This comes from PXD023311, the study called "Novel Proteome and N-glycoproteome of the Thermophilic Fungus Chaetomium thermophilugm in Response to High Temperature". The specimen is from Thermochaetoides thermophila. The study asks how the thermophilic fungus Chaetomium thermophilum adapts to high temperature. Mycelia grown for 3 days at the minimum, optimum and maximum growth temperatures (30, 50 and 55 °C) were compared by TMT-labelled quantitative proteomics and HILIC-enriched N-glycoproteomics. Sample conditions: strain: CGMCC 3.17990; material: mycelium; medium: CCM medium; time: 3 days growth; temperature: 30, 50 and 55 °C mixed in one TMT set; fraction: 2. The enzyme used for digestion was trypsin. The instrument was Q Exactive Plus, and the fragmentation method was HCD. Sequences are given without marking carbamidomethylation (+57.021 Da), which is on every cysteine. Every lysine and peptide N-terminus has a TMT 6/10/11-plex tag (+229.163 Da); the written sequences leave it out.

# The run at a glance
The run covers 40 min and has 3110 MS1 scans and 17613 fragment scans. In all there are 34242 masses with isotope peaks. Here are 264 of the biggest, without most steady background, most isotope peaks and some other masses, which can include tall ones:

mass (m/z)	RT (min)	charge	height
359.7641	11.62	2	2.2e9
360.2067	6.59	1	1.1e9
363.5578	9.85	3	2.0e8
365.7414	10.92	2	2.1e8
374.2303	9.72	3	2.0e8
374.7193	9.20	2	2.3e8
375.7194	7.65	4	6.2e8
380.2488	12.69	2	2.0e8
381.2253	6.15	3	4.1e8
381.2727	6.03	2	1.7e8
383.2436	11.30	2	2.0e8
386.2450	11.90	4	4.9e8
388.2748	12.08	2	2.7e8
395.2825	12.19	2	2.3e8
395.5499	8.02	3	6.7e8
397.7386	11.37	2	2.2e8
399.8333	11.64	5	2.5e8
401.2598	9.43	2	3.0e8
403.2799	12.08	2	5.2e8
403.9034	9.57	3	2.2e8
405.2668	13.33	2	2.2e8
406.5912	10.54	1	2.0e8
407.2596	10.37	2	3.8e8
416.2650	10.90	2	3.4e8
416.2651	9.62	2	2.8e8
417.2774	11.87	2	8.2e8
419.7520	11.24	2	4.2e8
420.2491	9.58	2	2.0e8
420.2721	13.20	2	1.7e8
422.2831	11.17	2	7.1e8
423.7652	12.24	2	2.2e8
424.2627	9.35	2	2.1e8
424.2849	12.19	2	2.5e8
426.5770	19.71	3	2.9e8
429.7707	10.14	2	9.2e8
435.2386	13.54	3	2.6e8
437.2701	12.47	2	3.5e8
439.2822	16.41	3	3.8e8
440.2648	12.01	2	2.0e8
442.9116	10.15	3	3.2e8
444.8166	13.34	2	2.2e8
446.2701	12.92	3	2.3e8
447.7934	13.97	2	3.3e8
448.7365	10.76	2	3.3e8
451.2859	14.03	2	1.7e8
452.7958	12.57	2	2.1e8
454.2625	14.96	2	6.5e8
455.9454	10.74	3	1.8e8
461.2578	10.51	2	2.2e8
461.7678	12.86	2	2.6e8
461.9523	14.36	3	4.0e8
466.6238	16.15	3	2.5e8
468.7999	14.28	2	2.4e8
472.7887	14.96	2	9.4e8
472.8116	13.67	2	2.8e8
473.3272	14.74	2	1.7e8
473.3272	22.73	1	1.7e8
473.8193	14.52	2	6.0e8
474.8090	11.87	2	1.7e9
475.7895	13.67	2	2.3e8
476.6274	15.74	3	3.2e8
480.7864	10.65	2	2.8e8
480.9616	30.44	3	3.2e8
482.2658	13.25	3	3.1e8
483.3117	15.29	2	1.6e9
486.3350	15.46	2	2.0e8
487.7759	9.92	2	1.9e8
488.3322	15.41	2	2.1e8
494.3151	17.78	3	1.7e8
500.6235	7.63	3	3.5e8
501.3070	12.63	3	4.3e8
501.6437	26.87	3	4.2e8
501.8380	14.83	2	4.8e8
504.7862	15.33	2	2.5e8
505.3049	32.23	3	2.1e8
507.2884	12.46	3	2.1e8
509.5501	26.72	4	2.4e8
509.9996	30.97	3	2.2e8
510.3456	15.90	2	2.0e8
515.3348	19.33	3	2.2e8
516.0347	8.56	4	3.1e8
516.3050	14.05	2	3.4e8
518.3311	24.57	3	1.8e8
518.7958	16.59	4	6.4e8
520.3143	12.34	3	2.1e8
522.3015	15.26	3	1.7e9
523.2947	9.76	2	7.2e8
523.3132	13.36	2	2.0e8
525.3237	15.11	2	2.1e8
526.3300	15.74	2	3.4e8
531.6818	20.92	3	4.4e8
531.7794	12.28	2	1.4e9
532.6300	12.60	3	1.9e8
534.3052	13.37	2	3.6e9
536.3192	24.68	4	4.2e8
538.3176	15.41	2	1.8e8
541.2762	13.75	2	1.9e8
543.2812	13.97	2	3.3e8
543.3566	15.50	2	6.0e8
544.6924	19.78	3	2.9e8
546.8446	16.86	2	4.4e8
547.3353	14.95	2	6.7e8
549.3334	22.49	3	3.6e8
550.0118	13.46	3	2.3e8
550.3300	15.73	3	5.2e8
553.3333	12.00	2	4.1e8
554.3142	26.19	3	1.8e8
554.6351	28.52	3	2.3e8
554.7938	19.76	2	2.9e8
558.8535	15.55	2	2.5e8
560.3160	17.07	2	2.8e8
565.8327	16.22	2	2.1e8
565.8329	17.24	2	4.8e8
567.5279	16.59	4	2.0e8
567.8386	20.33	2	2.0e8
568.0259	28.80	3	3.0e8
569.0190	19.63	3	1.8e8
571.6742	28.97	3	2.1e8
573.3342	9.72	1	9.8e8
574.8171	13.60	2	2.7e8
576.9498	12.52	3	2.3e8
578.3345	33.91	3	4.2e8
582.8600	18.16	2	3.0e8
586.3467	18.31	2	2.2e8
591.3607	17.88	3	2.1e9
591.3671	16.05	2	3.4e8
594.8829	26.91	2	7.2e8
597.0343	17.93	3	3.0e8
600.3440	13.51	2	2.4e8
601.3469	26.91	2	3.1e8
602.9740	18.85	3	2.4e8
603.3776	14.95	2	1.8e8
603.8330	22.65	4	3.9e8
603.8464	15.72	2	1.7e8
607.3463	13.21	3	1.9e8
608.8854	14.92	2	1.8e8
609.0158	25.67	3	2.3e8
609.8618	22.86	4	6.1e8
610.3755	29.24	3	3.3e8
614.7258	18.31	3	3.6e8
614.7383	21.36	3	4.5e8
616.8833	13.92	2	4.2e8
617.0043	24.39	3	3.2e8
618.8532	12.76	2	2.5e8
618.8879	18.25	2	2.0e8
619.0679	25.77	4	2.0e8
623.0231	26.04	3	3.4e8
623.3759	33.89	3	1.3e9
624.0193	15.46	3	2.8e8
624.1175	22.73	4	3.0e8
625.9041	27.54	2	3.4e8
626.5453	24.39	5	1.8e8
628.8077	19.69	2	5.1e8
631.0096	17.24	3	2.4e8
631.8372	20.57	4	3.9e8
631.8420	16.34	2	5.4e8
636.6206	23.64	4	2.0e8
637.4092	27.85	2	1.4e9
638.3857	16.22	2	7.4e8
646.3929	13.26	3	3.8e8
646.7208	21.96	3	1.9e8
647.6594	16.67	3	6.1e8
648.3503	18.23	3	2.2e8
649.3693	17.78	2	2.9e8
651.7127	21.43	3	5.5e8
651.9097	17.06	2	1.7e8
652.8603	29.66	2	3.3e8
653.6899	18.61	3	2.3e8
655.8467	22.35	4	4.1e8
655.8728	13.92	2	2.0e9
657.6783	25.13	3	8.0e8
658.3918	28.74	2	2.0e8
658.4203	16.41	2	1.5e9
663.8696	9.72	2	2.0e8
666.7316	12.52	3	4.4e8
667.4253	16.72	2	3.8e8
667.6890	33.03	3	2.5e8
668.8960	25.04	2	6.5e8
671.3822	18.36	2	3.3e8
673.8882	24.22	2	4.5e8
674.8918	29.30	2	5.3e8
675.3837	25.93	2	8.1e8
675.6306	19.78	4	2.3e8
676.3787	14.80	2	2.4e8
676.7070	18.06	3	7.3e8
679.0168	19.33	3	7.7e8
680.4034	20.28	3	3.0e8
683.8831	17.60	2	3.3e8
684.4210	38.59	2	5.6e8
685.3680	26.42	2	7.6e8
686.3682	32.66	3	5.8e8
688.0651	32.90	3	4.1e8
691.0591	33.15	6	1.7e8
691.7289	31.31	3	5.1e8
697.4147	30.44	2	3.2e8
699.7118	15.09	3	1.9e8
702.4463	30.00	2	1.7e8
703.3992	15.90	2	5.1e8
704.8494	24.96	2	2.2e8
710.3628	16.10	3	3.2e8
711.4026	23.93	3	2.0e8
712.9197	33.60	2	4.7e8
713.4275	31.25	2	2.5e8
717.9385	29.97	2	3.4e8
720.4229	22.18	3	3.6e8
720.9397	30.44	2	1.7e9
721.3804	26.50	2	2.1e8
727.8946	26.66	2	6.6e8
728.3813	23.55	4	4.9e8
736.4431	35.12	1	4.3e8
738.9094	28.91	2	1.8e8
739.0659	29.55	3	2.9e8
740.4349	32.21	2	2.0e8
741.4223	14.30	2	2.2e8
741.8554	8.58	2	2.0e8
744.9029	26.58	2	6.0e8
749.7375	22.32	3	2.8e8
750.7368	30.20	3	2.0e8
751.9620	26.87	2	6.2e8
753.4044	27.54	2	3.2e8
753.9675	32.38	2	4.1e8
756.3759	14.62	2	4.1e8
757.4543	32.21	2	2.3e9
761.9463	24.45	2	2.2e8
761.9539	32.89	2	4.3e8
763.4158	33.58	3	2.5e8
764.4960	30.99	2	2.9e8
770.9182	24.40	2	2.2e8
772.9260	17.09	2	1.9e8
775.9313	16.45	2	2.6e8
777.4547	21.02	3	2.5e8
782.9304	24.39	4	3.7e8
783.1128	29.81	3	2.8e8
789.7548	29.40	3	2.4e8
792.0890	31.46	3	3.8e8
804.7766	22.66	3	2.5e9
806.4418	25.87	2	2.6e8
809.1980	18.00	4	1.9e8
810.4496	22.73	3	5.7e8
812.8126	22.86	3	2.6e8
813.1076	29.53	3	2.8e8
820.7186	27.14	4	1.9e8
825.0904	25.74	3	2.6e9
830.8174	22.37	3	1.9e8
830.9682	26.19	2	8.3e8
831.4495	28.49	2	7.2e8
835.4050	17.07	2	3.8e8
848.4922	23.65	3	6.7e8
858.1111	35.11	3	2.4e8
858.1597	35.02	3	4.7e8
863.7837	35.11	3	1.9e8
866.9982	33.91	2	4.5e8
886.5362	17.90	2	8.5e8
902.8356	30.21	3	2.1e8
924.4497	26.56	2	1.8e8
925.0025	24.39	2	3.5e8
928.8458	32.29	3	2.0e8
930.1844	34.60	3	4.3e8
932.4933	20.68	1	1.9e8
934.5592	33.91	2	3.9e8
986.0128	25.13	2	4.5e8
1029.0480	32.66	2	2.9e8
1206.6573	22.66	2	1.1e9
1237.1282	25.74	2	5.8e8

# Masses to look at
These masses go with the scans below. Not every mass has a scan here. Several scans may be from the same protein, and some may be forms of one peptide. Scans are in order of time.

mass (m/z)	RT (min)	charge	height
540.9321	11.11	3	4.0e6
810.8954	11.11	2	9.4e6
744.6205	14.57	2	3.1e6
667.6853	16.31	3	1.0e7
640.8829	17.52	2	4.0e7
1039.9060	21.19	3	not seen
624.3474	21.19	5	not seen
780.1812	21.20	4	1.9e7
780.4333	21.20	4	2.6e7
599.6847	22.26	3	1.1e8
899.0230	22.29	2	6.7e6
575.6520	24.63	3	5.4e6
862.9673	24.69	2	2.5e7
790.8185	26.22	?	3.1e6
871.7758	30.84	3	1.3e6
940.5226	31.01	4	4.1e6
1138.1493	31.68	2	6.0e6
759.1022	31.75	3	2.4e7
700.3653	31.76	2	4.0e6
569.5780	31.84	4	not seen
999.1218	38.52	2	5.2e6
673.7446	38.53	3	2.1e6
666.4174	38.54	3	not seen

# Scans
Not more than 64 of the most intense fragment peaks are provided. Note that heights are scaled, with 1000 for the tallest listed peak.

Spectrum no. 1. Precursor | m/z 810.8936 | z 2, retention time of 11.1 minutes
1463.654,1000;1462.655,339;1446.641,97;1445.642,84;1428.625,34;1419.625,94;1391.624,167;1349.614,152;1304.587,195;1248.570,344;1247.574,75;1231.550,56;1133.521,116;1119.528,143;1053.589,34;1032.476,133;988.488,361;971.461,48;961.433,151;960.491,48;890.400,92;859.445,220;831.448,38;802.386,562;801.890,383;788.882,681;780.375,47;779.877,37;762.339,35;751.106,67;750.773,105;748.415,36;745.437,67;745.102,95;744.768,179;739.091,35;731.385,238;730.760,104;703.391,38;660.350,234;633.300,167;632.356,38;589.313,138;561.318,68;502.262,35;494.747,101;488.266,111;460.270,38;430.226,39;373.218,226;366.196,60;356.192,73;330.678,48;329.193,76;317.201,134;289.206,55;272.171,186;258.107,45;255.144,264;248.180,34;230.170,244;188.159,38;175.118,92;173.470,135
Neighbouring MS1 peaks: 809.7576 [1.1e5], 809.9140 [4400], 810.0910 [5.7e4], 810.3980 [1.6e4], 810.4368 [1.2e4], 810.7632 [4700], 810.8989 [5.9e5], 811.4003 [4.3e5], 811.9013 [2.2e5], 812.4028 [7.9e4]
Peptide candidates:
#1 SGNTAAQEMETPR: 99%
Fragment matches:
ion	m/z
y1 +R	175.118
y2 +P	272.171
y3 +T	373.218
y4 +E	502.262
y5 +M	633.300
y6 +E	762.339
y7 +Q	890.400
y8 +A	961.433
y9 +A	1032.476
y10 +T	1133.521
y11 +N	1247.574
y12 +G	1304.587
b1 +S	317.201
b3 +GN	488.266
b4 +T	589.313
b5 +A	660.350
b6 +A	731.385
b7 +Q	859.445
b8 +E	988.488
b9 +M	1119.528
b10 +E	1248.570
b11 +T	1349.614
y2-NH3	255.144
y3-NH3	356.192
b8-NH3	971.461
b10-NH3	1231.550
a1	289.206
a3	460.270
a4	561.318
a5	632.356
a6	703.391
a7	831.448
a8	960.491
p-H2O(2+)	801.890
p-NH3(2+)	802.386
int(QE)	258.107
tag ion	230.170

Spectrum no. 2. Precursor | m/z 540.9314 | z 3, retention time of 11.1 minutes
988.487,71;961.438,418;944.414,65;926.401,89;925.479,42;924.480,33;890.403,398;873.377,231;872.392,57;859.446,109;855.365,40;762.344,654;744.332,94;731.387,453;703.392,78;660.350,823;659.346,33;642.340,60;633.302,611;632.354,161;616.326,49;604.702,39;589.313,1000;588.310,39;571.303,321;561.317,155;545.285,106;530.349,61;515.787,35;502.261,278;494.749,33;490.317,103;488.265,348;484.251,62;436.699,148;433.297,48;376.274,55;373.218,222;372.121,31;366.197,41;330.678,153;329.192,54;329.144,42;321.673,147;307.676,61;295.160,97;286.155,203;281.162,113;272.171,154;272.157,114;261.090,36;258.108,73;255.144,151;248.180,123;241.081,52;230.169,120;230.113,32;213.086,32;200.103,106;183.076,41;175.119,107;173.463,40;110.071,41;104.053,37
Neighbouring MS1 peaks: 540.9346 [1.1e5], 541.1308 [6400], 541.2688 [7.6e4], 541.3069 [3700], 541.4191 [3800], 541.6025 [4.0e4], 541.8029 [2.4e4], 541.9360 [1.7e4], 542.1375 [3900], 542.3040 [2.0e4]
The same neutral mass as scan 1, at another charge and at about the same time. Recurring here: scan 1's y1, y2, y3, y4, y5, y6, y7 and y8.
Peptide candidates:
#1 SGNTAAQEMETPR: 99%
Fragment matches:
ion	m/z
y1 +R	175.119
y2 +P	272.171
y3 +T	373.218
y4 +E	502.261
y5 +M	633.302
y6 +E	762.344
y7 +Q	890.403
y8 +A	961.438
b3 +SGN	488.265
b4 +T	589.313
b5 +A	660.350
b6 +A	731.387
b7 +Q	859.446
b8 +E	988.487
y2-NH3	255.144
y4-H2O	484.251
y6-H2O	744.332
y7-H2O	872.392
y7-NH3	873.377
y7-H2O(2+)	436.699
y8-NH3	944.414
b4-H2O	571.303
b5-H2O	642.340
a4	561.317
a5	632.354
a6	703.392
int(AQ)	200.103
int(QE-CO)	230.113
int(QE)	258.108
int(EM)	261.090
int(AQE)	329.144
imm M	104.053
tag ion	230.169

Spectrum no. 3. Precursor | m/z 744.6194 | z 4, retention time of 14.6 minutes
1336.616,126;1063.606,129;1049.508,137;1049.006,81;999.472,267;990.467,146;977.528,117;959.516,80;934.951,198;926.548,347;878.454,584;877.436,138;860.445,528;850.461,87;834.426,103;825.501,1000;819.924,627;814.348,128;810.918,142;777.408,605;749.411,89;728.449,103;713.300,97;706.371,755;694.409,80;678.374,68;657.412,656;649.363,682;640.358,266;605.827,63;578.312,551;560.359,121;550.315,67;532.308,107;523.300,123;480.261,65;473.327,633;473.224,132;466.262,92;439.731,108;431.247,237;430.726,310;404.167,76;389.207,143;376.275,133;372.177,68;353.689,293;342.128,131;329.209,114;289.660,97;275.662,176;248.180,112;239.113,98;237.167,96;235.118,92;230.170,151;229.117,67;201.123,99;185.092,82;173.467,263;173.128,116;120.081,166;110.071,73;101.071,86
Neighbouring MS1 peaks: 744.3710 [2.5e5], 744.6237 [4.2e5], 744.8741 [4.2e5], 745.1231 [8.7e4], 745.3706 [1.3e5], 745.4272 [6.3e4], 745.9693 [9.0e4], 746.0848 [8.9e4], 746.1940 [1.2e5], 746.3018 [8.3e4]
Peptide candidates:
#1 NSFQATVEDDPEDPHHTPAPSPK selected as M+1: 99%
Fragment matches:
ion	m/z
y1 +K	376.275
y2 +P	473.327
y2(2+)	237.167
y3 +S	560.359
y4 +P	657.412
y4(2+)	329.209
y5 +A	728.449
y6 +P	825.501
y7 +T	926.548
y8 +H	1063.606
y8(2+)	532.308
y10(2+) +PH	649.363
y13(2+) +PED	819.924
y14(2+) +D	877.436
y15(2+) +D	934.951
y16(2+) +E	999.472
y17(2+) +V	1049.006
b2 +NS	431.247
b3 +F	578.312
b4 +Q	706.371
b5 +A	777.408
b6 +T	878.454
b7 +V	977.528
b10 +EDD	1336.616
y8-H2O(2+)	523.300
y10-H2O(2+)	640.358
y13-H2O(2+)	810.918
y16-H2O(2+)	990.467
b6-H2O	860.445
b7-H2O	959.516
a3	550.315
a4	678.374
a5	749.411
a6	850.461
int(TV-CO)	173.128
int(PS)	185.092
int(TV)	201.123
int(VE)	229.117
int(PH)	235.118
int(HT)	239.113
int(DPE)	342.128
int(PHH)	372.177
int(PHHT)	473.224
int(PEDPHH)	713.300
imm Q	101.071
imm H	110.071
imm F	120.081
tag ion	230.170
y17(2+) iso1	1049.508

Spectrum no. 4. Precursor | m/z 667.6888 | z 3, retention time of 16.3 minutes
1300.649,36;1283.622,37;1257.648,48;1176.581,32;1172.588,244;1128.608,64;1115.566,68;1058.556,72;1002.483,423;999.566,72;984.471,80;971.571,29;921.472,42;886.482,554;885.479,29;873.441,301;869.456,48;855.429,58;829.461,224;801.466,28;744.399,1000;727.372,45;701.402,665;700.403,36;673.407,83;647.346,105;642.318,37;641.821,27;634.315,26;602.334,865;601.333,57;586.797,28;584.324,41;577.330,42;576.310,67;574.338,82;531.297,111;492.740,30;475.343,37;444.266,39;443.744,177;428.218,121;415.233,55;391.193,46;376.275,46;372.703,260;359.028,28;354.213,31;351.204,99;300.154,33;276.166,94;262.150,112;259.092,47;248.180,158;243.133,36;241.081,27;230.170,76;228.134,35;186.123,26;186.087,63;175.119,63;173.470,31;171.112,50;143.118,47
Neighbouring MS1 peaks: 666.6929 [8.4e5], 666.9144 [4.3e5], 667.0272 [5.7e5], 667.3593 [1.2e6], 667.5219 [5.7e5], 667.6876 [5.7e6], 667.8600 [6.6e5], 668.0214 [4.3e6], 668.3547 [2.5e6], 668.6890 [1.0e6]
Peptide candidates:
#1 PLEAVM(ox)IVVDNSEPSR: 85%
Fragment matches:
ion	m/z
y1 +R	175.119
y2 +S	262.150
y9	1002.483
y10 +I	1115.566
b6	886.482
b7 +I	999.566
y9-H2O	984.471
y9-H2O(2+)	492.740
a7	971.571
tag ion	230.170

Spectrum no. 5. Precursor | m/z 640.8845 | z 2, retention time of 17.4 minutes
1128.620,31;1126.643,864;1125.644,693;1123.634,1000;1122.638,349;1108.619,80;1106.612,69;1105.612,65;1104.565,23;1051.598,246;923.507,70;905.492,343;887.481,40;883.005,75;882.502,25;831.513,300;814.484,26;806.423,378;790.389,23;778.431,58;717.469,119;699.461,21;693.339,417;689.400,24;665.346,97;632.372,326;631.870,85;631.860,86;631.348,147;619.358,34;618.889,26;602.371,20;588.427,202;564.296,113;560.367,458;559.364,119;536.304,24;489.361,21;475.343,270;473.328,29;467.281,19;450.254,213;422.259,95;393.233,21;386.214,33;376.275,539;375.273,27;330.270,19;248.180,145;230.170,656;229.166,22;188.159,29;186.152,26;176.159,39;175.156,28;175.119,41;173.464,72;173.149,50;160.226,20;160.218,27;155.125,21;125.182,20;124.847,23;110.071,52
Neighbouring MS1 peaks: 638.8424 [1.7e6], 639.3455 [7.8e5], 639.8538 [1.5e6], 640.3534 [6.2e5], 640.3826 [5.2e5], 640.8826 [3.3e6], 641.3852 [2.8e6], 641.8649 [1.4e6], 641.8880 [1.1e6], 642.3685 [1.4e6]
Peptide candidates:
#1 NGYEIVK: 90%
Fragment matches:
ion	m/z
y1 +K	376.275
y2 +V	475.343
y3 +I	588.427
y4 +E	717.469
b3 +NGY	564.296
b4 +E	693.339
b5 +I	806.423
b6 +V	905.492
y4-H2O	699.461
b6-H2O	887.481
a3	536.304
a4	665.346
a5	778.431
p-NH3(2+)	632.372
tag ion	230.170

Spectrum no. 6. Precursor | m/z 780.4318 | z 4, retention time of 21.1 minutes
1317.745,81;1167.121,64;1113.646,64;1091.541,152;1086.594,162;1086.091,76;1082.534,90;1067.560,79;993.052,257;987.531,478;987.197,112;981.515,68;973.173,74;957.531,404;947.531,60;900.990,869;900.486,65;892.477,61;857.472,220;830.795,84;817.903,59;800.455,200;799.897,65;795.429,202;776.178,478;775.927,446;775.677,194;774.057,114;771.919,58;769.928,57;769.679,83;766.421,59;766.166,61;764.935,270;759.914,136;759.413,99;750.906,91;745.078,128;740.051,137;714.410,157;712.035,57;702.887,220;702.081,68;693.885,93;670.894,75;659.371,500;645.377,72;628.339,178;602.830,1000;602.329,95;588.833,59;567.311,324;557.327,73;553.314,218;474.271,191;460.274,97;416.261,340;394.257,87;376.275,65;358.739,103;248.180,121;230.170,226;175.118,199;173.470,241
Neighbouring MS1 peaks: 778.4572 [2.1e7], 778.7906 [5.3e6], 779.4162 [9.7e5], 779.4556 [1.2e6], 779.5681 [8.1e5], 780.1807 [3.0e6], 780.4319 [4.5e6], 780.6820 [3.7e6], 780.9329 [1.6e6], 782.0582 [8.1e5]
Peptide candidates:
#1 KEACWAISNATSGGLQKPDQIR selected as M+1: 99%
Fragment matches:
ion	m/z
y1 +R	175.118
y3 +QI	416.261
y5 +PD	628.339
y7 +QK	1113.646
y7(2+)	557.327
y10(2+) +GGL	670.894
y11(2+) +S	714.410
y12(2+) +T	764.935
y13(2+) +A	800.455
y14(2+) +N	857.472
y15(2+) +S	900.990
y16(2+) +I	957.531
y17(2+) +A	993.052
y18(2+) +W	1086.091
b2(2+) +KE	358.739
b3(2+) +A	394.257
b4 +C	947.531
b4(2+)	474.271
b5(2+) +W	567.311
b6(2+) +A	602.830
b7 +I	1317.745
b7(2+)	659.371
b8(2+) +S	702.887
b9(2+) +N	759.914
b10(2+) +A	795.429
b17(3+)	830.795
y15-NH3(2+)	892.477
b8-H2O(2+)	693.885
b9-H2O(2+)	750.906
p-H2O(4+)	775.677
p-NH3(4+)	775.927
tag ion	230.170
p-NH3(4+) iso1	776.178
y18(2+) iso1	1086.594

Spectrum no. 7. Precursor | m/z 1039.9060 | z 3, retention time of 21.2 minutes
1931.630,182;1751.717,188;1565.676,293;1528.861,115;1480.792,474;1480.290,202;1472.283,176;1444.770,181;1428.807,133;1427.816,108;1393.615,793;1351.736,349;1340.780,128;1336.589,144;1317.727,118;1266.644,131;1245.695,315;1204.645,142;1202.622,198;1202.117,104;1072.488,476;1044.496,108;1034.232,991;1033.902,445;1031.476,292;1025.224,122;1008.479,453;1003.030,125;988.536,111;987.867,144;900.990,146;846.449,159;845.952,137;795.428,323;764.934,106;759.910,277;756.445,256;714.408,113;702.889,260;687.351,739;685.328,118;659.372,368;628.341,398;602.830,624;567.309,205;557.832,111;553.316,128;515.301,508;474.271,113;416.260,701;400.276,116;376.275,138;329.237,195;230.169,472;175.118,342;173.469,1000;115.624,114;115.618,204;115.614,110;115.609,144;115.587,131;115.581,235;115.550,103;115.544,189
Peptide candidates:
#1 KEACWAISNATSGGLQKPDQIR: 99%
Fragment matches:
ion	m/z
y1 +R	175.118
y3 +QI	416.260
y5 +PD	628.341
y10	1340.780
y11 +S	1427.816
y11(2+)	714.408
y12 +T	1528.861
y12(2+)	764.934
y15(2+) +SNA	900.990
b4(2+)	474.271
b5(2+) +W	567.309
b6 +A	1204.645
b6(2+)	602.830
b7 +I	1317.727
b7(2+)	659.372
b8(2+) +S	702.889
b9(2+) +N	759.910
b10(2+) +A	795.428
b11(2+) +T	845.952
b15(2+)	1003.030
b17(2+) +QK	1245.695
b19(2+) +PD	1351.736
p-H2O(3+)	1033.902
p-NH3(3+)	1034.232
tag ion	230.169
b11(2+) iso1	846.449

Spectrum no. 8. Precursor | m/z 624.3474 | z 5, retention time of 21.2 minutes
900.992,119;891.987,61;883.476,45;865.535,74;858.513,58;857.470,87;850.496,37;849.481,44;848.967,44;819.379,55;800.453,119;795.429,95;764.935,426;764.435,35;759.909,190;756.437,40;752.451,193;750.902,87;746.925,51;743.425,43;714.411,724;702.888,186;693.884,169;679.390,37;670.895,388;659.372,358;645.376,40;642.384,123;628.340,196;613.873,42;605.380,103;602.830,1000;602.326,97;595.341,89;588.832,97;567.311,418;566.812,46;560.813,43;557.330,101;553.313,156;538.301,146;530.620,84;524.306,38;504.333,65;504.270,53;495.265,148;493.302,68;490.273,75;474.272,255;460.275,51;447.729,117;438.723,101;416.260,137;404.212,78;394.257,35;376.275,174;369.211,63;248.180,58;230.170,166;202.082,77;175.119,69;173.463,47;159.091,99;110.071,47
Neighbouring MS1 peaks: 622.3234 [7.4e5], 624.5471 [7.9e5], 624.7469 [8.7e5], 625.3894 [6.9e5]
Same neutral mass as scan 7, in a different charge state and at about the same time. The peaks in common include scan 7's b9(2+), b10(2+), y1, y3, y5, y11(2+), y12(2+) and y15(2+).
Peptide candidates:
#1 KEACWAISNATSGGLQKPDQIR: 99%
Fragment matches:
ion	m/z
y1 +R	175.119
y3 +QI	416.260
y5 +PD	628.340
y6(2+) +K	493.302
y7(2+) +Q	557.330
y8(2+) +L	613.873
y9(2+) +G	642.384
y10(2+) +G	670.895
y11(2+) +S	714.411
y12(2+) +T	764.935
y13(2+) +A	800.453
y14(2+) +N	857.470
y15(2+) +S	900.992
b3(2+) +KEA	394.257
b4(2+) +C	474.272
b5(2+) +W	567.311
b6(2+) +A	602.830
b7(2+) +I	659.372
b8(2+) +S	702.888
b9(2+) +N	759.909
b10(2+) +A	795.429
y14-NH3(2+)	848.967
y15-H2O(2+)	891.987
b8-H2O(2+)	693.884
b9-H2O(2+)	750.902
int(SN)	202.082
imm W	159.091
tag ion	230.170

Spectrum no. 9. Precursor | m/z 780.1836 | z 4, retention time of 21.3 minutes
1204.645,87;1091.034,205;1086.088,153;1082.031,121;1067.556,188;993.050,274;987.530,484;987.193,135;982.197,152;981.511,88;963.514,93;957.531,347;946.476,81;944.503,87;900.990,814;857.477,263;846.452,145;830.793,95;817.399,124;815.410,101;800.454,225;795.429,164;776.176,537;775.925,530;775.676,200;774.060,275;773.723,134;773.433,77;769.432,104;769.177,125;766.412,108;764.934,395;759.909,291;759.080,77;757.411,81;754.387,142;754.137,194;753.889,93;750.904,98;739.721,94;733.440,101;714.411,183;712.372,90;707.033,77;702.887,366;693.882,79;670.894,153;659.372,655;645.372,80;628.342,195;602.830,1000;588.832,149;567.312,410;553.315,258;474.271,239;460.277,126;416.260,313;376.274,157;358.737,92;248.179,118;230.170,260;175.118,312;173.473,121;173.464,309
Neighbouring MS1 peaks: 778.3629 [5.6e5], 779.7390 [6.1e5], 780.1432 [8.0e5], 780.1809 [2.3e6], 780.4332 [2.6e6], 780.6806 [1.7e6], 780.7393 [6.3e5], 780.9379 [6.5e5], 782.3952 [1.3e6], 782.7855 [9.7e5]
Same neutral mass as scan 8, in a different charge state and at about the same time. Recurring here: scan 8's y3, y5, y10(2+), y11(2+), y12(2+), y13(2+), y14(2+) and y15(2+).
Peptide candidates:
#1 KEACWAISNATSGGLQKPDQIR: 99%
Fragment matches:
ion	m/z
y1 +R	175.118
y3 +QI	416.260
y5 +PD	628.342
y10(2+)	670.894
y11(2+) +S	714.411
y12(2+) +T	764.934
y13(2+) +A	800.454
y14(2+) +N	857.477
y15(2+) +S	900.990
y16(2+) +I	957.531
y17(2+) +A	993.050
y18(2+) +W	1086.088
b2(2+) +KE	358.737
b4(2+) +AC	474.271
b5(2+) +W	567.312
b6 +A	1204.645
b6(2+)	602.830
b7(2+) +I	659.372
b8(2+) +S	702.887
b9(2+) +N	759.909
b10(2+) +A	795.429
b17(3+)	830.793
b8-H2O(2+)	693.882
b9-H2O(2+)	750.904
p-H2O(4+)	775.676
p-NH3(4+)	775.925
tag ion	230.170
p-NH3(4+) iso1	776.176

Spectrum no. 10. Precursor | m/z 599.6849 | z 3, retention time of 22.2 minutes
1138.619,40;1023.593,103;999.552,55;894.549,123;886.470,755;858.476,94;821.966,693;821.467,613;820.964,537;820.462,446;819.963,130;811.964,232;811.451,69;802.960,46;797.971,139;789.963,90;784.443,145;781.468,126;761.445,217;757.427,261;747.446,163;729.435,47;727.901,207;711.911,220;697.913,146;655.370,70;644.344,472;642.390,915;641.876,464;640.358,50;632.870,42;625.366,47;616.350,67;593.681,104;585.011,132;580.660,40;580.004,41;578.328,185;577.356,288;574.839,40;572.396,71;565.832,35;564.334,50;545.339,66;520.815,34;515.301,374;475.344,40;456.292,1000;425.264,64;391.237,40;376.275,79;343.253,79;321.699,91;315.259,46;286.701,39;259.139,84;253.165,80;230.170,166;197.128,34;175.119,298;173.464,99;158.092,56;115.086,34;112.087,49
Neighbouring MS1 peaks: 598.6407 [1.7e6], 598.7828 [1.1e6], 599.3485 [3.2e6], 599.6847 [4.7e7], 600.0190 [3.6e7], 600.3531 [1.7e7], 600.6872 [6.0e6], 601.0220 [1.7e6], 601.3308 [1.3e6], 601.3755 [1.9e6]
Peptide candidates:
#1 LGDEIEIRPGIVTR: 99%
Fragment matches:
ion	m/z
y1 +R	175.119
y5	545.339
y6 +P	642.390
y6(2+)	321.699
y8(2+) +IR	456.292
y9(2+) +E	520.815
y10(2+) +I	577.356
y11(2+) +E	641.876
y13(2+) +GD	727.901
b1 +L	343.253
b3 +GD	515.301
b4 +E	644.344
b5 +I	757.427
b6 +E	886.470
b7 +I	999.552
b8(2+) +R	578.328
b10(2+) +PG	655.370
b11(2+) +I	711.911
b12(2+) +V	761.445
b13(2+) +T	811.964
y1-NH3	158.092
y2-NH3	259.139
y6-NH3	625.366
y7-NH3	781.468
y7-NH3(2+)	391.237
y8-NH3	894.549
y9-NH3	1023.593
y11-H2O(2+)	632.870
b8-NH3	1138.619
b13-H2O(2+)	802.960
a1	315.259
a4	616.350
a5	729.435
a6	858.476
p-H2O(3+)	593.681
imm R-NH3	112.087
tag ion	230.170

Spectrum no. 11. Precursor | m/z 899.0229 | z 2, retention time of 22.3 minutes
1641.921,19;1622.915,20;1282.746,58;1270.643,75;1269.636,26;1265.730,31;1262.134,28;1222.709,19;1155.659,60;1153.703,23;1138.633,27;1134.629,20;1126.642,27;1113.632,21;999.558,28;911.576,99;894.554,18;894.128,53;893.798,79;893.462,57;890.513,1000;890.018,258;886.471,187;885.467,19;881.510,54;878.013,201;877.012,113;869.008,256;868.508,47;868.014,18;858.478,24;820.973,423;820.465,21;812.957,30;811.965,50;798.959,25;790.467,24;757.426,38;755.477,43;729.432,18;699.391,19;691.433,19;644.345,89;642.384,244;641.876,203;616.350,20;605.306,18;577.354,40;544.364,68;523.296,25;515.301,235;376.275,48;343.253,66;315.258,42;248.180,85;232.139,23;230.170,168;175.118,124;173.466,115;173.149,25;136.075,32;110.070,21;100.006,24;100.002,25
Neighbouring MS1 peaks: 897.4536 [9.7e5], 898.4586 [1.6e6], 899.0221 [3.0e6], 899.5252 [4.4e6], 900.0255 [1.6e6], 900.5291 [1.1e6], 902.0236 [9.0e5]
The same neutral mass as scan 10, at another charge and at about the same time. The peaks in common include that scan's b4, b5, b6, b7, b13(2+), y1, y10(2+) and y11(2+).
Peptide candidates:
#1 LGDEIEIRPGIVTR: 99%
Fragment matches:
ion	m/z
y1 +R	175.118
y8	911.576
y10 +IE	1153.703
y10(2+)	577.354
y11 +E	1282.746
y11(2+)	641.876
y12(2+) +D	699.391
b1 +L	343.253
b3 +GD	515.301
b4 +E	644.345
b5 +I	757.426
b6 +E	886.471
b7 +I	999.558
b8 +R	1155.659
b13	1622.915
b13(2+)	811.965
y8-NH3	894.554
b8-NH3	1138.633
a1	315.258
a4	616.350
a5	729.432
a6	858.478
p-H2O(2+)	890.018
p-NH3(2+)	890.513
tag ion	230.170

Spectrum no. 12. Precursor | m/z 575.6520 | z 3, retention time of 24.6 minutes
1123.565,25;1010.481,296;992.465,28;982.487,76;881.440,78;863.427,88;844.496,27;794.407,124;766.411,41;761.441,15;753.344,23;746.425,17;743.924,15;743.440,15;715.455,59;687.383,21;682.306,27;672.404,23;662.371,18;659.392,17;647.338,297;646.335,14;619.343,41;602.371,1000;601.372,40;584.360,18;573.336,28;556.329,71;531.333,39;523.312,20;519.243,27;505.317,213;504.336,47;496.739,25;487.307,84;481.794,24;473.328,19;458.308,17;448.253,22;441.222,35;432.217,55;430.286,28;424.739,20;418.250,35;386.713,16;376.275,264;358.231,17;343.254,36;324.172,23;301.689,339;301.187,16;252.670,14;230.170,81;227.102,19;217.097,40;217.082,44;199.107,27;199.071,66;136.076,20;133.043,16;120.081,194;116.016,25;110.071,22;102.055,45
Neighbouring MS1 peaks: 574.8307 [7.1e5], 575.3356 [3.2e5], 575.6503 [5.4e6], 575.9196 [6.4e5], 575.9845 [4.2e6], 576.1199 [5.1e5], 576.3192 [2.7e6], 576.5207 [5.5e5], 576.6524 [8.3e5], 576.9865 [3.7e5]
Peptide candidates:
#1 LSGCFSELPEK: 90%
Fragment matches:
ion	m/z
y1 +K	376.275
y2 +E	505.317
y3 +P	602.371
y3(2+)	301.689
y4 +L	715.455
y4(2+)	358.231
y5 +E	844.496
b1 +L	343.254
b2 +S	430.286
b3 +G	487.307
b4 +C	647.338
b5 +F	794.407
b6 +S	881.440
b7 +E	1010.481
b8 +L	1123.565
y3-H2O	584.360
b6-H2O	863.427
b7-H2O	992.465
a4	619.343
a5	766.411
a7	982.487
int(SE-H2O)	199.071
int(PE-CO)	199.107
int(SE)	217.082
int(PE)	227.102
imm E	102.055
imm F	120.081
imm C(cam)	133.043
tag ion	230.170

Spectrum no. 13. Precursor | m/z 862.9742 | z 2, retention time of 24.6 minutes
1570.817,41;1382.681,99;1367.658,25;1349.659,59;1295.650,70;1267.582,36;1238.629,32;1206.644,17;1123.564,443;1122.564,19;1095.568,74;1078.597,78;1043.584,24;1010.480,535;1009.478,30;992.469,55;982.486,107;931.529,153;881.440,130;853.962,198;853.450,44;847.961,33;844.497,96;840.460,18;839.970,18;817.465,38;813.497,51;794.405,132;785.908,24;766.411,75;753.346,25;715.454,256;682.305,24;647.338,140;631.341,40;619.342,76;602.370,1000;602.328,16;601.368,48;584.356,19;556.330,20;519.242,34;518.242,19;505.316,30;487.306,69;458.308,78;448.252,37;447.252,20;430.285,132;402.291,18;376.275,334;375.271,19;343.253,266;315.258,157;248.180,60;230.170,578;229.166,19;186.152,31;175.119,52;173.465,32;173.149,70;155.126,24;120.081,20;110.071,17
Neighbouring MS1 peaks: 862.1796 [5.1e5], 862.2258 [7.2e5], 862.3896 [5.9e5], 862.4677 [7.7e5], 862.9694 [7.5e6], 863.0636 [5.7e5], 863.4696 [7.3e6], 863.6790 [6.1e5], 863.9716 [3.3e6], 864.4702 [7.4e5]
Same neutral mass as scan 12, in a different charge state and at about the same time. Shared peaks include scan 12's b6, b7, b8, y1, y2, y3, y4 and y5.
Peptide candidates:
#1 LSGCFSELPEK: 90%
Fragment matches:
ion	m/z
y1 +K	376.275
y2 +E	505.316
y3 +P	602.370
y4 +L	715.454
y5 +E	844.497
y6 +S	931.529
y7 +F	1078.597
y8 +C	1238.629
y9 +G	1295.650
y10 +S	1382.681
b1 +L	343.253
b2 +S	430.285
b3 +G	487.306
b4 +C	647.338
b5 +F	794.405
b6 +S	881.440
b7 +E	1010.480
b8 +L	1123.564
b10 +PE	1349.659
y3-H2O	584.356
b7-H2O	992.469
a1	315.258
a2	402.291
a4	619.342
a5	766.411
a7	982.486
a8	1095.568
p-H2O(2+)	853.962
imm F	120.081
tag ion	230.170

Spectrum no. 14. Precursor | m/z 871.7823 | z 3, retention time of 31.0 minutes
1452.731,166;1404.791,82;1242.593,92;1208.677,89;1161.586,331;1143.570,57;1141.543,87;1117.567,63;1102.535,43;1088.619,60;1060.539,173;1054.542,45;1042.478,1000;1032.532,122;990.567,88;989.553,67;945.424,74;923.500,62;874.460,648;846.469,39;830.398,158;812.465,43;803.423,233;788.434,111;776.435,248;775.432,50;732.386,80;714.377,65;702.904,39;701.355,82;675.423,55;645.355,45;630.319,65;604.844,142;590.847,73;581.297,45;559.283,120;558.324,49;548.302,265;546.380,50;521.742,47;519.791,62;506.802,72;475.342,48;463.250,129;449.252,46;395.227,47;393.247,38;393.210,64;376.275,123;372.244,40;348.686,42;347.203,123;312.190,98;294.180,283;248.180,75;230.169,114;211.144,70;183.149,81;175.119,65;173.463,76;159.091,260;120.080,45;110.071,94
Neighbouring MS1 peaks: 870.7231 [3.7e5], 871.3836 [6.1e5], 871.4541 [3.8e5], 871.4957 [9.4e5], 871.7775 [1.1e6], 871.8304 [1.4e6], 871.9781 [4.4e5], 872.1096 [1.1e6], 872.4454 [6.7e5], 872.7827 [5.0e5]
Peptide candidates:
#1 AAWSSAAWTPLTVPDEAAPDATR: 90%
Fragment matches:
ion	m/z
y1 +R	175.119
y3 +AT	347.203
y5 +PD	559.283
y6 +A	630.319
y7 +A	701.355
y8 +E	830.398
y9 +D	945.424
y10 +P	1042.478
y10(2+)	521.742
y11 +V	1141.543
y12 +T	1242.593
y14 +PL	1452.731
b2 +AA	372.244
b3 +W	558.324
b4 +S	645.355
b5 +S	732.386
b6 +A	803.423
b7 +A	874.460
b8 +W	1060.539
b9 +T	1161.586
b5-H2O	714.377
b9-H2O	1143.570
a6	775.432
a7	846.469
int(PL-CO)	183.149
int(PL)	211.144
int(TPL-H2O)	294.180
int(TPL)	312.190
imm W	159.091
tag ion	230.169

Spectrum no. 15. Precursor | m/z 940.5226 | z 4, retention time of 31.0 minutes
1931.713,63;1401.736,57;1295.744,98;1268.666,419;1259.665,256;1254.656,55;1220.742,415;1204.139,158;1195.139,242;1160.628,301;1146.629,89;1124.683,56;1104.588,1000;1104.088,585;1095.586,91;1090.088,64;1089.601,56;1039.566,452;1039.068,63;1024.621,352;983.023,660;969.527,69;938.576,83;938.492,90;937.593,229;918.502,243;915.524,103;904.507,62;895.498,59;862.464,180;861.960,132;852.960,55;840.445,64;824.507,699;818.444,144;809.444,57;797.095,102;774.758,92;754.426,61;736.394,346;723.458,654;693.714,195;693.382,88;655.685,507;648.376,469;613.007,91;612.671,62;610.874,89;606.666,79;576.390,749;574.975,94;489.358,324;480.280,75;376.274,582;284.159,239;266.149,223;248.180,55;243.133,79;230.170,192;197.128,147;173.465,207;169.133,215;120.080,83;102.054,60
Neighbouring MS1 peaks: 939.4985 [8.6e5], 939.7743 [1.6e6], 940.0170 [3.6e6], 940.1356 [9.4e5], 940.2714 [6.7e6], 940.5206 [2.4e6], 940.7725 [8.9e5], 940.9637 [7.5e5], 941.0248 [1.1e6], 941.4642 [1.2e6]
Peptide candidates:
#1 QHTNVEKPNESIEIELSEPVSLTFSLK selected as M+3: 98%
Fragment matches:
ion	m/z
y1 +K	376.274
y2 +L	489.358
y3 +S	576.390
y4 +F	723.458
y5 +T	824.507
y6 +L	937.593
y7 +S	1024.621
y9 +PV	1220.742
y9(2+)	610.874
b5	809.444
b6 +E	938.492
b7 +K	1295.744
b7(2+)	648.376
b10(2+) +PNE	818.444
b11(2+) +S	861.960
b11(3+)	574.975
b12(2+) +I	918.502
b12(3+)	612.671
b13(2+) +E	983.023
b13(3+)	655.685
b14(2+) +I	1039.566
b14(3+)	693.382
b15(2+) +E	1104.088
b15(3+)	736.394
b16(2+) +L	1160.628
b17(2+) +S	1204.139
b18(2+) +E	1268.666
b11-H2O(2+)	852.960
b17-H2O(2+)	1195.139
b18-H2O(2+)	1259.665
b21-NH3(2+)	1401.736
int(PV-CO)	169.133
int(PV)	197.128
int(IE)	243.133
int(PVS-H2O)	266.149
int(PVS)	284.159
imm E	102.054
imm F	120.080
tag ion	230.170
b12(3+) iso1	613.007
b14(3+) iso1	693.714
b11(2+) iso1	862.464
b15(2+) iso1	1104.588

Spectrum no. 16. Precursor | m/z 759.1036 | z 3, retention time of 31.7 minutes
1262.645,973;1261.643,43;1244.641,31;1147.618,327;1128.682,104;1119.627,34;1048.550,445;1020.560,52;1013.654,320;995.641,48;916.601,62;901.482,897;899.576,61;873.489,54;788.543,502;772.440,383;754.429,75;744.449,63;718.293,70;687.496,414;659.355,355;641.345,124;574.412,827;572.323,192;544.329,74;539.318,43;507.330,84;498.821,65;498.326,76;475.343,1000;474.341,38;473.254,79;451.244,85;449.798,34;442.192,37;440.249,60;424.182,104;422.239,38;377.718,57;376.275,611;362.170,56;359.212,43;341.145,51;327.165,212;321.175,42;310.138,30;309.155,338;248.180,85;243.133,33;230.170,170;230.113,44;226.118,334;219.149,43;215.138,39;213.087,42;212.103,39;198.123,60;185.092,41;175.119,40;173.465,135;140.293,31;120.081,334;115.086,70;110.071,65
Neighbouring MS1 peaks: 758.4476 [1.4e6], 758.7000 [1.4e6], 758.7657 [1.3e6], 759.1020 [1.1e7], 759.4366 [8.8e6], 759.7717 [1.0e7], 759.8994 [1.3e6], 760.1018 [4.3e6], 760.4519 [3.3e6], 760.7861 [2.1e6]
Peptide candidates:
#1 ENVSIEFVDPQTLVVK: 99%
Fragment matches:
ion	m/z
y1 +K	376.275
y2 +V	475.343
y3 +V	574.412
y4 +L	687.496
y5 +T	788.543
y6 +Q	916.601
y7 +P	1013.654
y7(2+)	507.330
y8 +D	1128.682
b1 +E	359.212
b2 +N	473.254
b3 +V	572.323
b4 +S	659.355
b5 +I	772.440
b6 +E	901.482
b7 +F	1048.550
b8 +V	1147.618
b9 +D	1262.645
y6-NH3	899.576
y6-H2O(2+)	449.798
y7-H2O	995.641
y7-H2O(2+)	498.326
y7-NH3(2+)	498.821
b4-H2O	641.345
b5-H2O	754.429
b9-H2O	1244.641
a3	544.329
a5	744.449
a6	873.489
a7	1020.560
a8	1119.627
int(DP-CO)	185.092
int(PQ-CO)	198.123
int(QT-H2O)	212.103
int(DP)	213.087
int(TL)	215.138
int(PQ)	226.118
int(QT)	230.113
int(IE)	243.133
int(PQT-H2O)	309.155
int(PQT)	327.165
int(DPQ)	341.145
int(FVD)	362.170
int(PQTL)	440.249
int(DPQT)	442.192
int(PQTLV)	539.318
imm F	120.081
tag ion	230.170

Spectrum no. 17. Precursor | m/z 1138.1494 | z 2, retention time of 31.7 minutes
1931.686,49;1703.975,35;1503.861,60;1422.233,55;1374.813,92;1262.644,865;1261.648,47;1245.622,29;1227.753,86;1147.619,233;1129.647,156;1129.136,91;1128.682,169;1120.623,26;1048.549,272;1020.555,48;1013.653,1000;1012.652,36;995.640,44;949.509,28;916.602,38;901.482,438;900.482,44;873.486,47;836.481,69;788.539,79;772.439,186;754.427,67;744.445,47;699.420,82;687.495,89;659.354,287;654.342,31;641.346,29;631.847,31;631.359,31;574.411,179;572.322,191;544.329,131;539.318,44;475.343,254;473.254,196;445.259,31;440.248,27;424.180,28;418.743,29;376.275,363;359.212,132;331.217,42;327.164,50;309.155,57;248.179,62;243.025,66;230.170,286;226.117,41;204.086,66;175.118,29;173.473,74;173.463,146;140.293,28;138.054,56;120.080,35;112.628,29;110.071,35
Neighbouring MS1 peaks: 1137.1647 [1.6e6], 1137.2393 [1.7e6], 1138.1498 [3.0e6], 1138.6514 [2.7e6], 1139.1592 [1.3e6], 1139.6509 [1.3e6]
The same neutral mass as scan 16, at another charge and at about the same time. Recurring here: scan 16's y1, y2, y3, y4, y5, y6, y7 and y8.
Peptide candidates:
#1 ENVSIEFVDPQTLVVK: 99%
Fragment matches:
ion	m/z
y1 +K	376.275
y2 +V	475.343
y3 +V	574.411
y4 +L	687.495
y5 +T	788.539
y6 +Q	916.602
y7 +P	1013.653
y8 +D	1128.682
y9 +V	1227.753
y10 +F	1374.813
y11 +E	1503.861
y13 +SI	1703.975
b1 +E	359.212
b2 +N	473.254
b3 +V	572.322
b4 +S	659.354
b5 +I	772.439
b6 +E	901.482
b7 +F	1048.549
b8 +V	1147.619
b9 +D	1262.644
y7-H2O	995.640
b4-H2O	641.346
b5-H2O	754.427
b9-NH3	1245.622
a1	331.217
a2	445.259
a3	544.329
a4	631.359
a5	744.445
a6	873.486
a7	1020.555
p-H2O(2+)	1129.136
int(PQ)	226.117
int(PQT-H2O)	309.155
int(PQT)	327.164
int(PQTL)	440.248
int(PQTLV)	539.318
imm F	120.080
tag ion	230.170
p-H2O(2+) iso1	1129.647

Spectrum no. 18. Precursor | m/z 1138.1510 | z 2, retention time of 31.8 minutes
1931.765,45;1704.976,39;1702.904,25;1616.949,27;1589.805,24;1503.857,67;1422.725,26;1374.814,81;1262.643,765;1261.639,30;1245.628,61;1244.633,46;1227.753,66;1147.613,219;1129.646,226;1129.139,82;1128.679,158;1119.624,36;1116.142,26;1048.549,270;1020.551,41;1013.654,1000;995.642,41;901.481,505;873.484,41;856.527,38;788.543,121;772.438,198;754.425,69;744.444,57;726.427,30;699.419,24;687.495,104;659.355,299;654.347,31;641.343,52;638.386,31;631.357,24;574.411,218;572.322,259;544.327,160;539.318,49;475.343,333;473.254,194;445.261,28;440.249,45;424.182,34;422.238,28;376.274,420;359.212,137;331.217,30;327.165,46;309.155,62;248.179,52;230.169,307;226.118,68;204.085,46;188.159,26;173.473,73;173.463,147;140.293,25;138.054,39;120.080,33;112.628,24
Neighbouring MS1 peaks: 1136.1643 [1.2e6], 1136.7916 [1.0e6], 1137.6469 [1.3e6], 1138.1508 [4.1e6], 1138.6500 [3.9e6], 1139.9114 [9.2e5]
Same neutral mass as scan 16, at another charge and at about the same time. Recurring here: scan 16's b9, y1, y2, y3, y4, y5, y7 and y8.
Peptide candidates:
#1 ENVSIEFVDPQTLVVK: 99%
Fragment matches:
ion	m/z
y1 +K	376.274
y2 +V	475.343
y3 +V	574.411
y4 +L	687.495
y5 +T	788.543
y7 +PQ	1013.654
y8 +D	1128.679
y9 +V	1227.753
y10 +F	1374.814
y11 +E	1503.857
y12 +I	1616.949
b1 +E	359.212
b2 +N	473.254
b3 +V	572.322
b4 +S	659.355
b5 +I	772.438
b6 +E	901.481
b7 +F	1048.549
b8 +V	1147.613
b9 +D	1262.643
y7-H2O	995.642
b4-H2O	641.343
b5-H2O	754.425
b9-H2O	1244.633
b9-NH3	1245.628
a1	331.217
a2	445.261
a3	544.327
a4	631.357
a5	744.444
a6	873.484
a7	1020.551
a8	1119.624
p-H2O(2+)	1129.139
int(PQ)	226.118
int(PQT-H2O)	309.155
int(PQT)	327.165
int(PQTL)	440.249
int(PQTLV)	539.318
int(PQTLVV)	638.386
imm F	120.080
tag ion	230.169

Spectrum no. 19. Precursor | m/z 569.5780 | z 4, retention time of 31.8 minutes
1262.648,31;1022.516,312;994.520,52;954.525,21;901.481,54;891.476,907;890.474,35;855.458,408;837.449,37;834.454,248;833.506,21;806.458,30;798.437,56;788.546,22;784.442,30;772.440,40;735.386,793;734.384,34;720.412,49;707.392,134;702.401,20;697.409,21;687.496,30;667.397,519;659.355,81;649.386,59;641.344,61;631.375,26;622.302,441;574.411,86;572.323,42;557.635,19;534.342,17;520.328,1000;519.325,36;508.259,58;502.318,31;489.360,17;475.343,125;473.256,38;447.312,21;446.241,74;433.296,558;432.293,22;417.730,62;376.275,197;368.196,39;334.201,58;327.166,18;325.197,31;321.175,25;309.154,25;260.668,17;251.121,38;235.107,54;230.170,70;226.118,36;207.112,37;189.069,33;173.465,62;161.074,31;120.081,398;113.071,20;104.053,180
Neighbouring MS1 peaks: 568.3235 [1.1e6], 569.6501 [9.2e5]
The same neutral mass as scan 17, in a different charge state and at about the same time. Recurring here: that scan's b5, b6, b9, y1, y2, y3, y4 and y5.
Peptide candidates:
#1 ENVSIEFVDPQTLVVK: 90%
Fragment matches:
ion	m/z
y1 +K	376.275
y2 +V	475.343
y3 +V	574.411
y4 +L	687.496
y5 +T	788.546
b2 +EN	473.256
b3 +V	572.323
b4 +S	659.355
b5 +I	772.440
b6 +E	901.481
b9 +FVD	1262.648
b4-H2O	641.344
imm F	120.081
tag ion	230.170

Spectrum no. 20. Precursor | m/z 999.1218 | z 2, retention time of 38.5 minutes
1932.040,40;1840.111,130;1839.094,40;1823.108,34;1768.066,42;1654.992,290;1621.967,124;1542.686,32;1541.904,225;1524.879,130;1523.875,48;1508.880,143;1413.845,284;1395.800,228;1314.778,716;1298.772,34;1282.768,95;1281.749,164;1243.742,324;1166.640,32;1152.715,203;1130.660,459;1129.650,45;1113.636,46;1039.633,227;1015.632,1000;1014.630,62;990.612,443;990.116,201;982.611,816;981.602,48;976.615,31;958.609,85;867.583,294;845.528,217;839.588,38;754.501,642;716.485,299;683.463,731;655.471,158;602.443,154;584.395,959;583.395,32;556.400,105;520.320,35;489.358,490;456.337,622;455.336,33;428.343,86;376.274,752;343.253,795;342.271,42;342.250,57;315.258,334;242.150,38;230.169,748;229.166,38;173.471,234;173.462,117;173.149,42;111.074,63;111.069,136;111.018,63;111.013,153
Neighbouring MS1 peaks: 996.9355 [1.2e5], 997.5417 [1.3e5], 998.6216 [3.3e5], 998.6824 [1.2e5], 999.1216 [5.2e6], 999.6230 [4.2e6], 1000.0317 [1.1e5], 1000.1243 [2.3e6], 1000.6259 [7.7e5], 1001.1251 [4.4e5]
Peptide candidates:
#1 IIQVALDGLENILK: 99%
Fragment matches:
ion	m/z
y1 +K	376.274
y2 +L	489.358
y3 +I	602.443
y4 +N	716.485
y5 +E	845.528
y6 +L	958.609
y7 +G	1015.632
y8 +D	1130.660
y9 +L	1243.742
y10 +A	1314.778
y11 +V	1413.845
y12 +Q	1541.904
y13 +I	1654.992
b1 +I	343.253
b2 +I	456.337
b3 +Q	584.395
b4 +V	683.463
b5 +A	754.501
b6 +L	867.583
b7 +D	982.611
b8 +G	1039.633
b9 +L	1152.715
b10 +E	1281.749
b11 +N	1395.800
b12 +I	1508.880
b13 +L	1621.967
y8-NH3	1113.636
y12-NH3	1524.879
a1	315.258
a2	428.343
a3	556.400
a4	655.471
a6	839.588
p-H2O(2+)	990.116
p-NH3(2+)	990.612
int(IQ)	242.150
tag ion	230.169

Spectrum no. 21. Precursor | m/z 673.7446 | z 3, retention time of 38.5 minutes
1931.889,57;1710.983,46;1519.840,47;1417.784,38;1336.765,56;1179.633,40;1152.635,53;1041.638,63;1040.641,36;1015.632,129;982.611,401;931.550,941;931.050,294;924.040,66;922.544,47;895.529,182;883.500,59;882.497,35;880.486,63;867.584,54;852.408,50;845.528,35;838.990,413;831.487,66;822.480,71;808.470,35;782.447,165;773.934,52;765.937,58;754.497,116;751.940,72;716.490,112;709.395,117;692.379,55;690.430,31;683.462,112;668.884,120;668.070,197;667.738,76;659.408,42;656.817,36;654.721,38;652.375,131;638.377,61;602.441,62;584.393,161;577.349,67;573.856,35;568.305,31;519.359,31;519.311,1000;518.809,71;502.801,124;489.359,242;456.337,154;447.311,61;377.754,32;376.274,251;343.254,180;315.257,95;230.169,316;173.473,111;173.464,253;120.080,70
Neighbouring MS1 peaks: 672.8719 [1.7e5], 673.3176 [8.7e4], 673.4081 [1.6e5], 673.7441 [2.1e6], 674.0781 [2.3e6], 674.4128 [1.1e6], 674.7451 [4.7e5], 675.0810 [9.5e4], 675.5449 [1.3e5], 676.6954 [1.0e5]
Compared with scan 20, the neutral mass is about 21.98 Da heavier. The peaks in common include that scan's b4, b5, b6, b7, y1, y2, y3 and y4. Shifted by that mass: that scan's b11 to 1417.784, y8 to 1152.635, y10 to 1336.765.
Peptide candidates:
#1 IIQVALDGLENILK plus a sodium ion in place of a proton (+21.982 Da), site not determined: 90%
Fragment matches:
ion	m/z
y1 +K	376.274
y2 +L	489.359
y3 +I	602.441
y4 +N	716.490
y7(2+) +GLE(na)	519.311
y8 +D	1152.635
y10 +AL	1336.765
y10(2+)	668.884
y12(2+) +QV	782.447
y13(2+) +I	838.990
b1 +I	343.254
b2 +I	456.337
b3 +Q	584.393
b4 +V	683.462
b5 +A	754.497
b6 +L	867.584
b7 +D	982.611
b11	1417.784
y8-NH3(2+)	568.305
y12-NH3(2+)	773.934
a1	315.257
p-H2O(3+)	667.738
p-NH3(3+)	668.070
tag ion	230.169

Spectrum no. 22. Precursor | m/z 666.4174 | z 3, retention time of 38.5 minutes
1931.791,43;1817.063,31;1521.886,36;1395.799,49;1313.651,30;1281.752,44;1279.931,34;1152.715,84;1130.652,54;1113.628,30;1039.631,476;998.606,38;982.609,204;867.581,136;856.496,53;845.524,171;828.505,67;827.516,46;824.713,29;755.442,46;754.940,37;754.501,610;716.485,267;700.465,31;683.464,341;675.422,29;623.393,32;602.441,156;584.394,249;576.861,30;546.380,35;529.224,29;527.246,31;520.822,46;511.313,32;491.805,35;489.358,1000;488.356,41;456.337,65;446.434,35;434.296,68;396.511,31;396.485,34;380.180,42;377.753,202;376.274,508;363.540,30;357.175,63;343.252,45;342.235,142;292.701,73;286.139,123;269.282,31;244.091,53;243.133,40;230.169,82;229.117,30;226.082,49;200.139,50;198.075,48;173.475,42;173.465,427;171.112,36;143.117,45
The same neutral mass as scan 20, at another charge and at about the same time. The peaks in common include scan 20's b10, b11, y1, y2, y3, y4, y5 and y8.
Peptide candidates:
#1 IIQVALDGLENILK: 99%
Fragment matches:
ion	m/z
y1 +K	376.274
y2 +L	489.358
y3 +I	602.441
y4 +N	716.485
y5 +E	845.524
y8 +DGL	1130.652
b1 +I	343.252
b2 +I	456.337
b3 +Q	584.394
b4 +V	683.464
b5 +A	754.501
b6 +L	867.581
b7 +D	982.609
b8 +G	1039.631
b9 +L	1152.715
b10 +E	1281.752
b11 +N	1395.799
y5-H2O	827.516
y5-NH3	828.505
y7-NH3	998.606
y8-NH3	1113.628
int(VA-CO)	143.117
int(VA)	171.112
int(EN-H2O)	226.082
int(LD)	229.117
int(LE)	243.133
int(EN)	244.091
int(LDG)	286.139
int(LEN)	357.175
tag ion	230.169

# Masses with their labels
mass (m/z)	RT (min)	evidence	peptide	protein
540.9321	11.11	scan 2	SGNTAAQEMETPR	Putative heat shock protein (G0S8C8)
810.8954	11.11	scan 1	SGNTAAQEMETPR	Putative heat shock protein (G0S8C8)
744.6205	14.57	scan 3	NSFQATVEDDPEDPHHTPAPSPK selected as M+1	Putative heat shock protein (G0S8C8)
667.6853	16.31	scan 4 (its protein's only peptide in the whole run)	PLEAVM(ox)IVVDNSEPSR	26S proteasome regulatory subunit-like protein (G0RZK0) (rests on one peptide)
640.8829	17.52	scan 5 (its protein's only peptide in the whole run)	NGYEIVK	Metallo-beta-lactamase domain-containing protein (G0SBA0) (rests on one peptide)
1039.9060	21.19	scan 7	KEACWAISNATSGGLQKPDQIR	Importin subunit alpha (G0SDT2)
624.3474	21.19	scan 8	KEACWAISNATSGGLQKPDQIR	Importin subunit alpha (G0SDT2)
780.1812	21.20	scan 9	KEACWAISNATSGGLQKPDQIR	Importin subunit alpha (G0SDT2)
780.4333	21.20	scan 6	KEACWAISNATSGGLQKPDQIR selected as M+1	Importin subunit alpha (G0SDT2)
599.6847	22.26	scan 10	LGDEIEIRPGIVTR	Eukaryotic translation initiation factor 2 subunit gamma (G0SBQ1)
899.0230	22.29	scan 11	LGDEIEIRPGIVTR	Eukaryotic translation initiation factor 2 subunit gamma (G0SBQ1)
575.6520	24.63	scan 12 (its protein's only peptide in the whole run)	LSGCFSELPEK	Amidohydrolase-related domain-containing protein (G0SDH2) (rests on one peptide)
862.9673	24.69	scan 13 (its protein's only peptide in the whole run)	LSGCFSELPEK	Amidohydrolase-related domain-containing protein (G0SDH2) (rests on one peptide)
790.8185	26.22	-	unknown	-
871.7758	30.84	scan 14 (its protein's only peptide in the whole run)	AAWSSAAWTPLTVPDEAAPDATR	Kynurenine formamidase (G0S228) (rests on one peptide)
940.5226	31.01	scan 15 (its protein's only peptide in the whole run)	QHTNVEKPNESIEIELSEPVSLTFSLK selected as M+3	CTHT_0061010 (rests on one peptide)
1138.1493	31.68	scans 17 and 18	ENVSIEFVDPQTLVVK	Putative heat shock protein (G0S8C8)
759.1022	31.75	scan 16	ENVSIEFVDPQTLVVK	Putative heat shock protein (G0S8C8)
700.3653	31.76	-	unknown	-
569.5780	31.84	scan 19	ENVSIEFVDPQTLVVK	Putative heat shock protein (G0S8C8)
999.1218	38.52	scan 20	IIQVALDGLENILK	Importin subunit alpha (G0SDT2)
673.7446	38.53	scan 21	IIQVALDGLENILK with a sodium ion in place of a proton (+21.982 Da); the site is not settled	Importin subunit alpha (G0SDT2)
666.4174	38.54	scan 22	IIQVALDGLENILK	Importin subunit alpha (G0SDT2)

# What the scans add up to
- Scans 1, 2, 3, 16, 17, 18 and 19: 3 peptides of Putative heat shock protein (CTHT_0021290, G0S8C8, Chaetomium thermophilum). These scans cover residues 91-106, 129-141 and 143-165 of its 257 residues.
- Scans 6, 7, 8, 9, 20, 21 and 22: 2 peptides of Importin subunit alpha (CTHT_0052900, G0SDT2, Chaetomium thermophilum). These scans cover residues 395-416 and 438-451 of its 545 residues.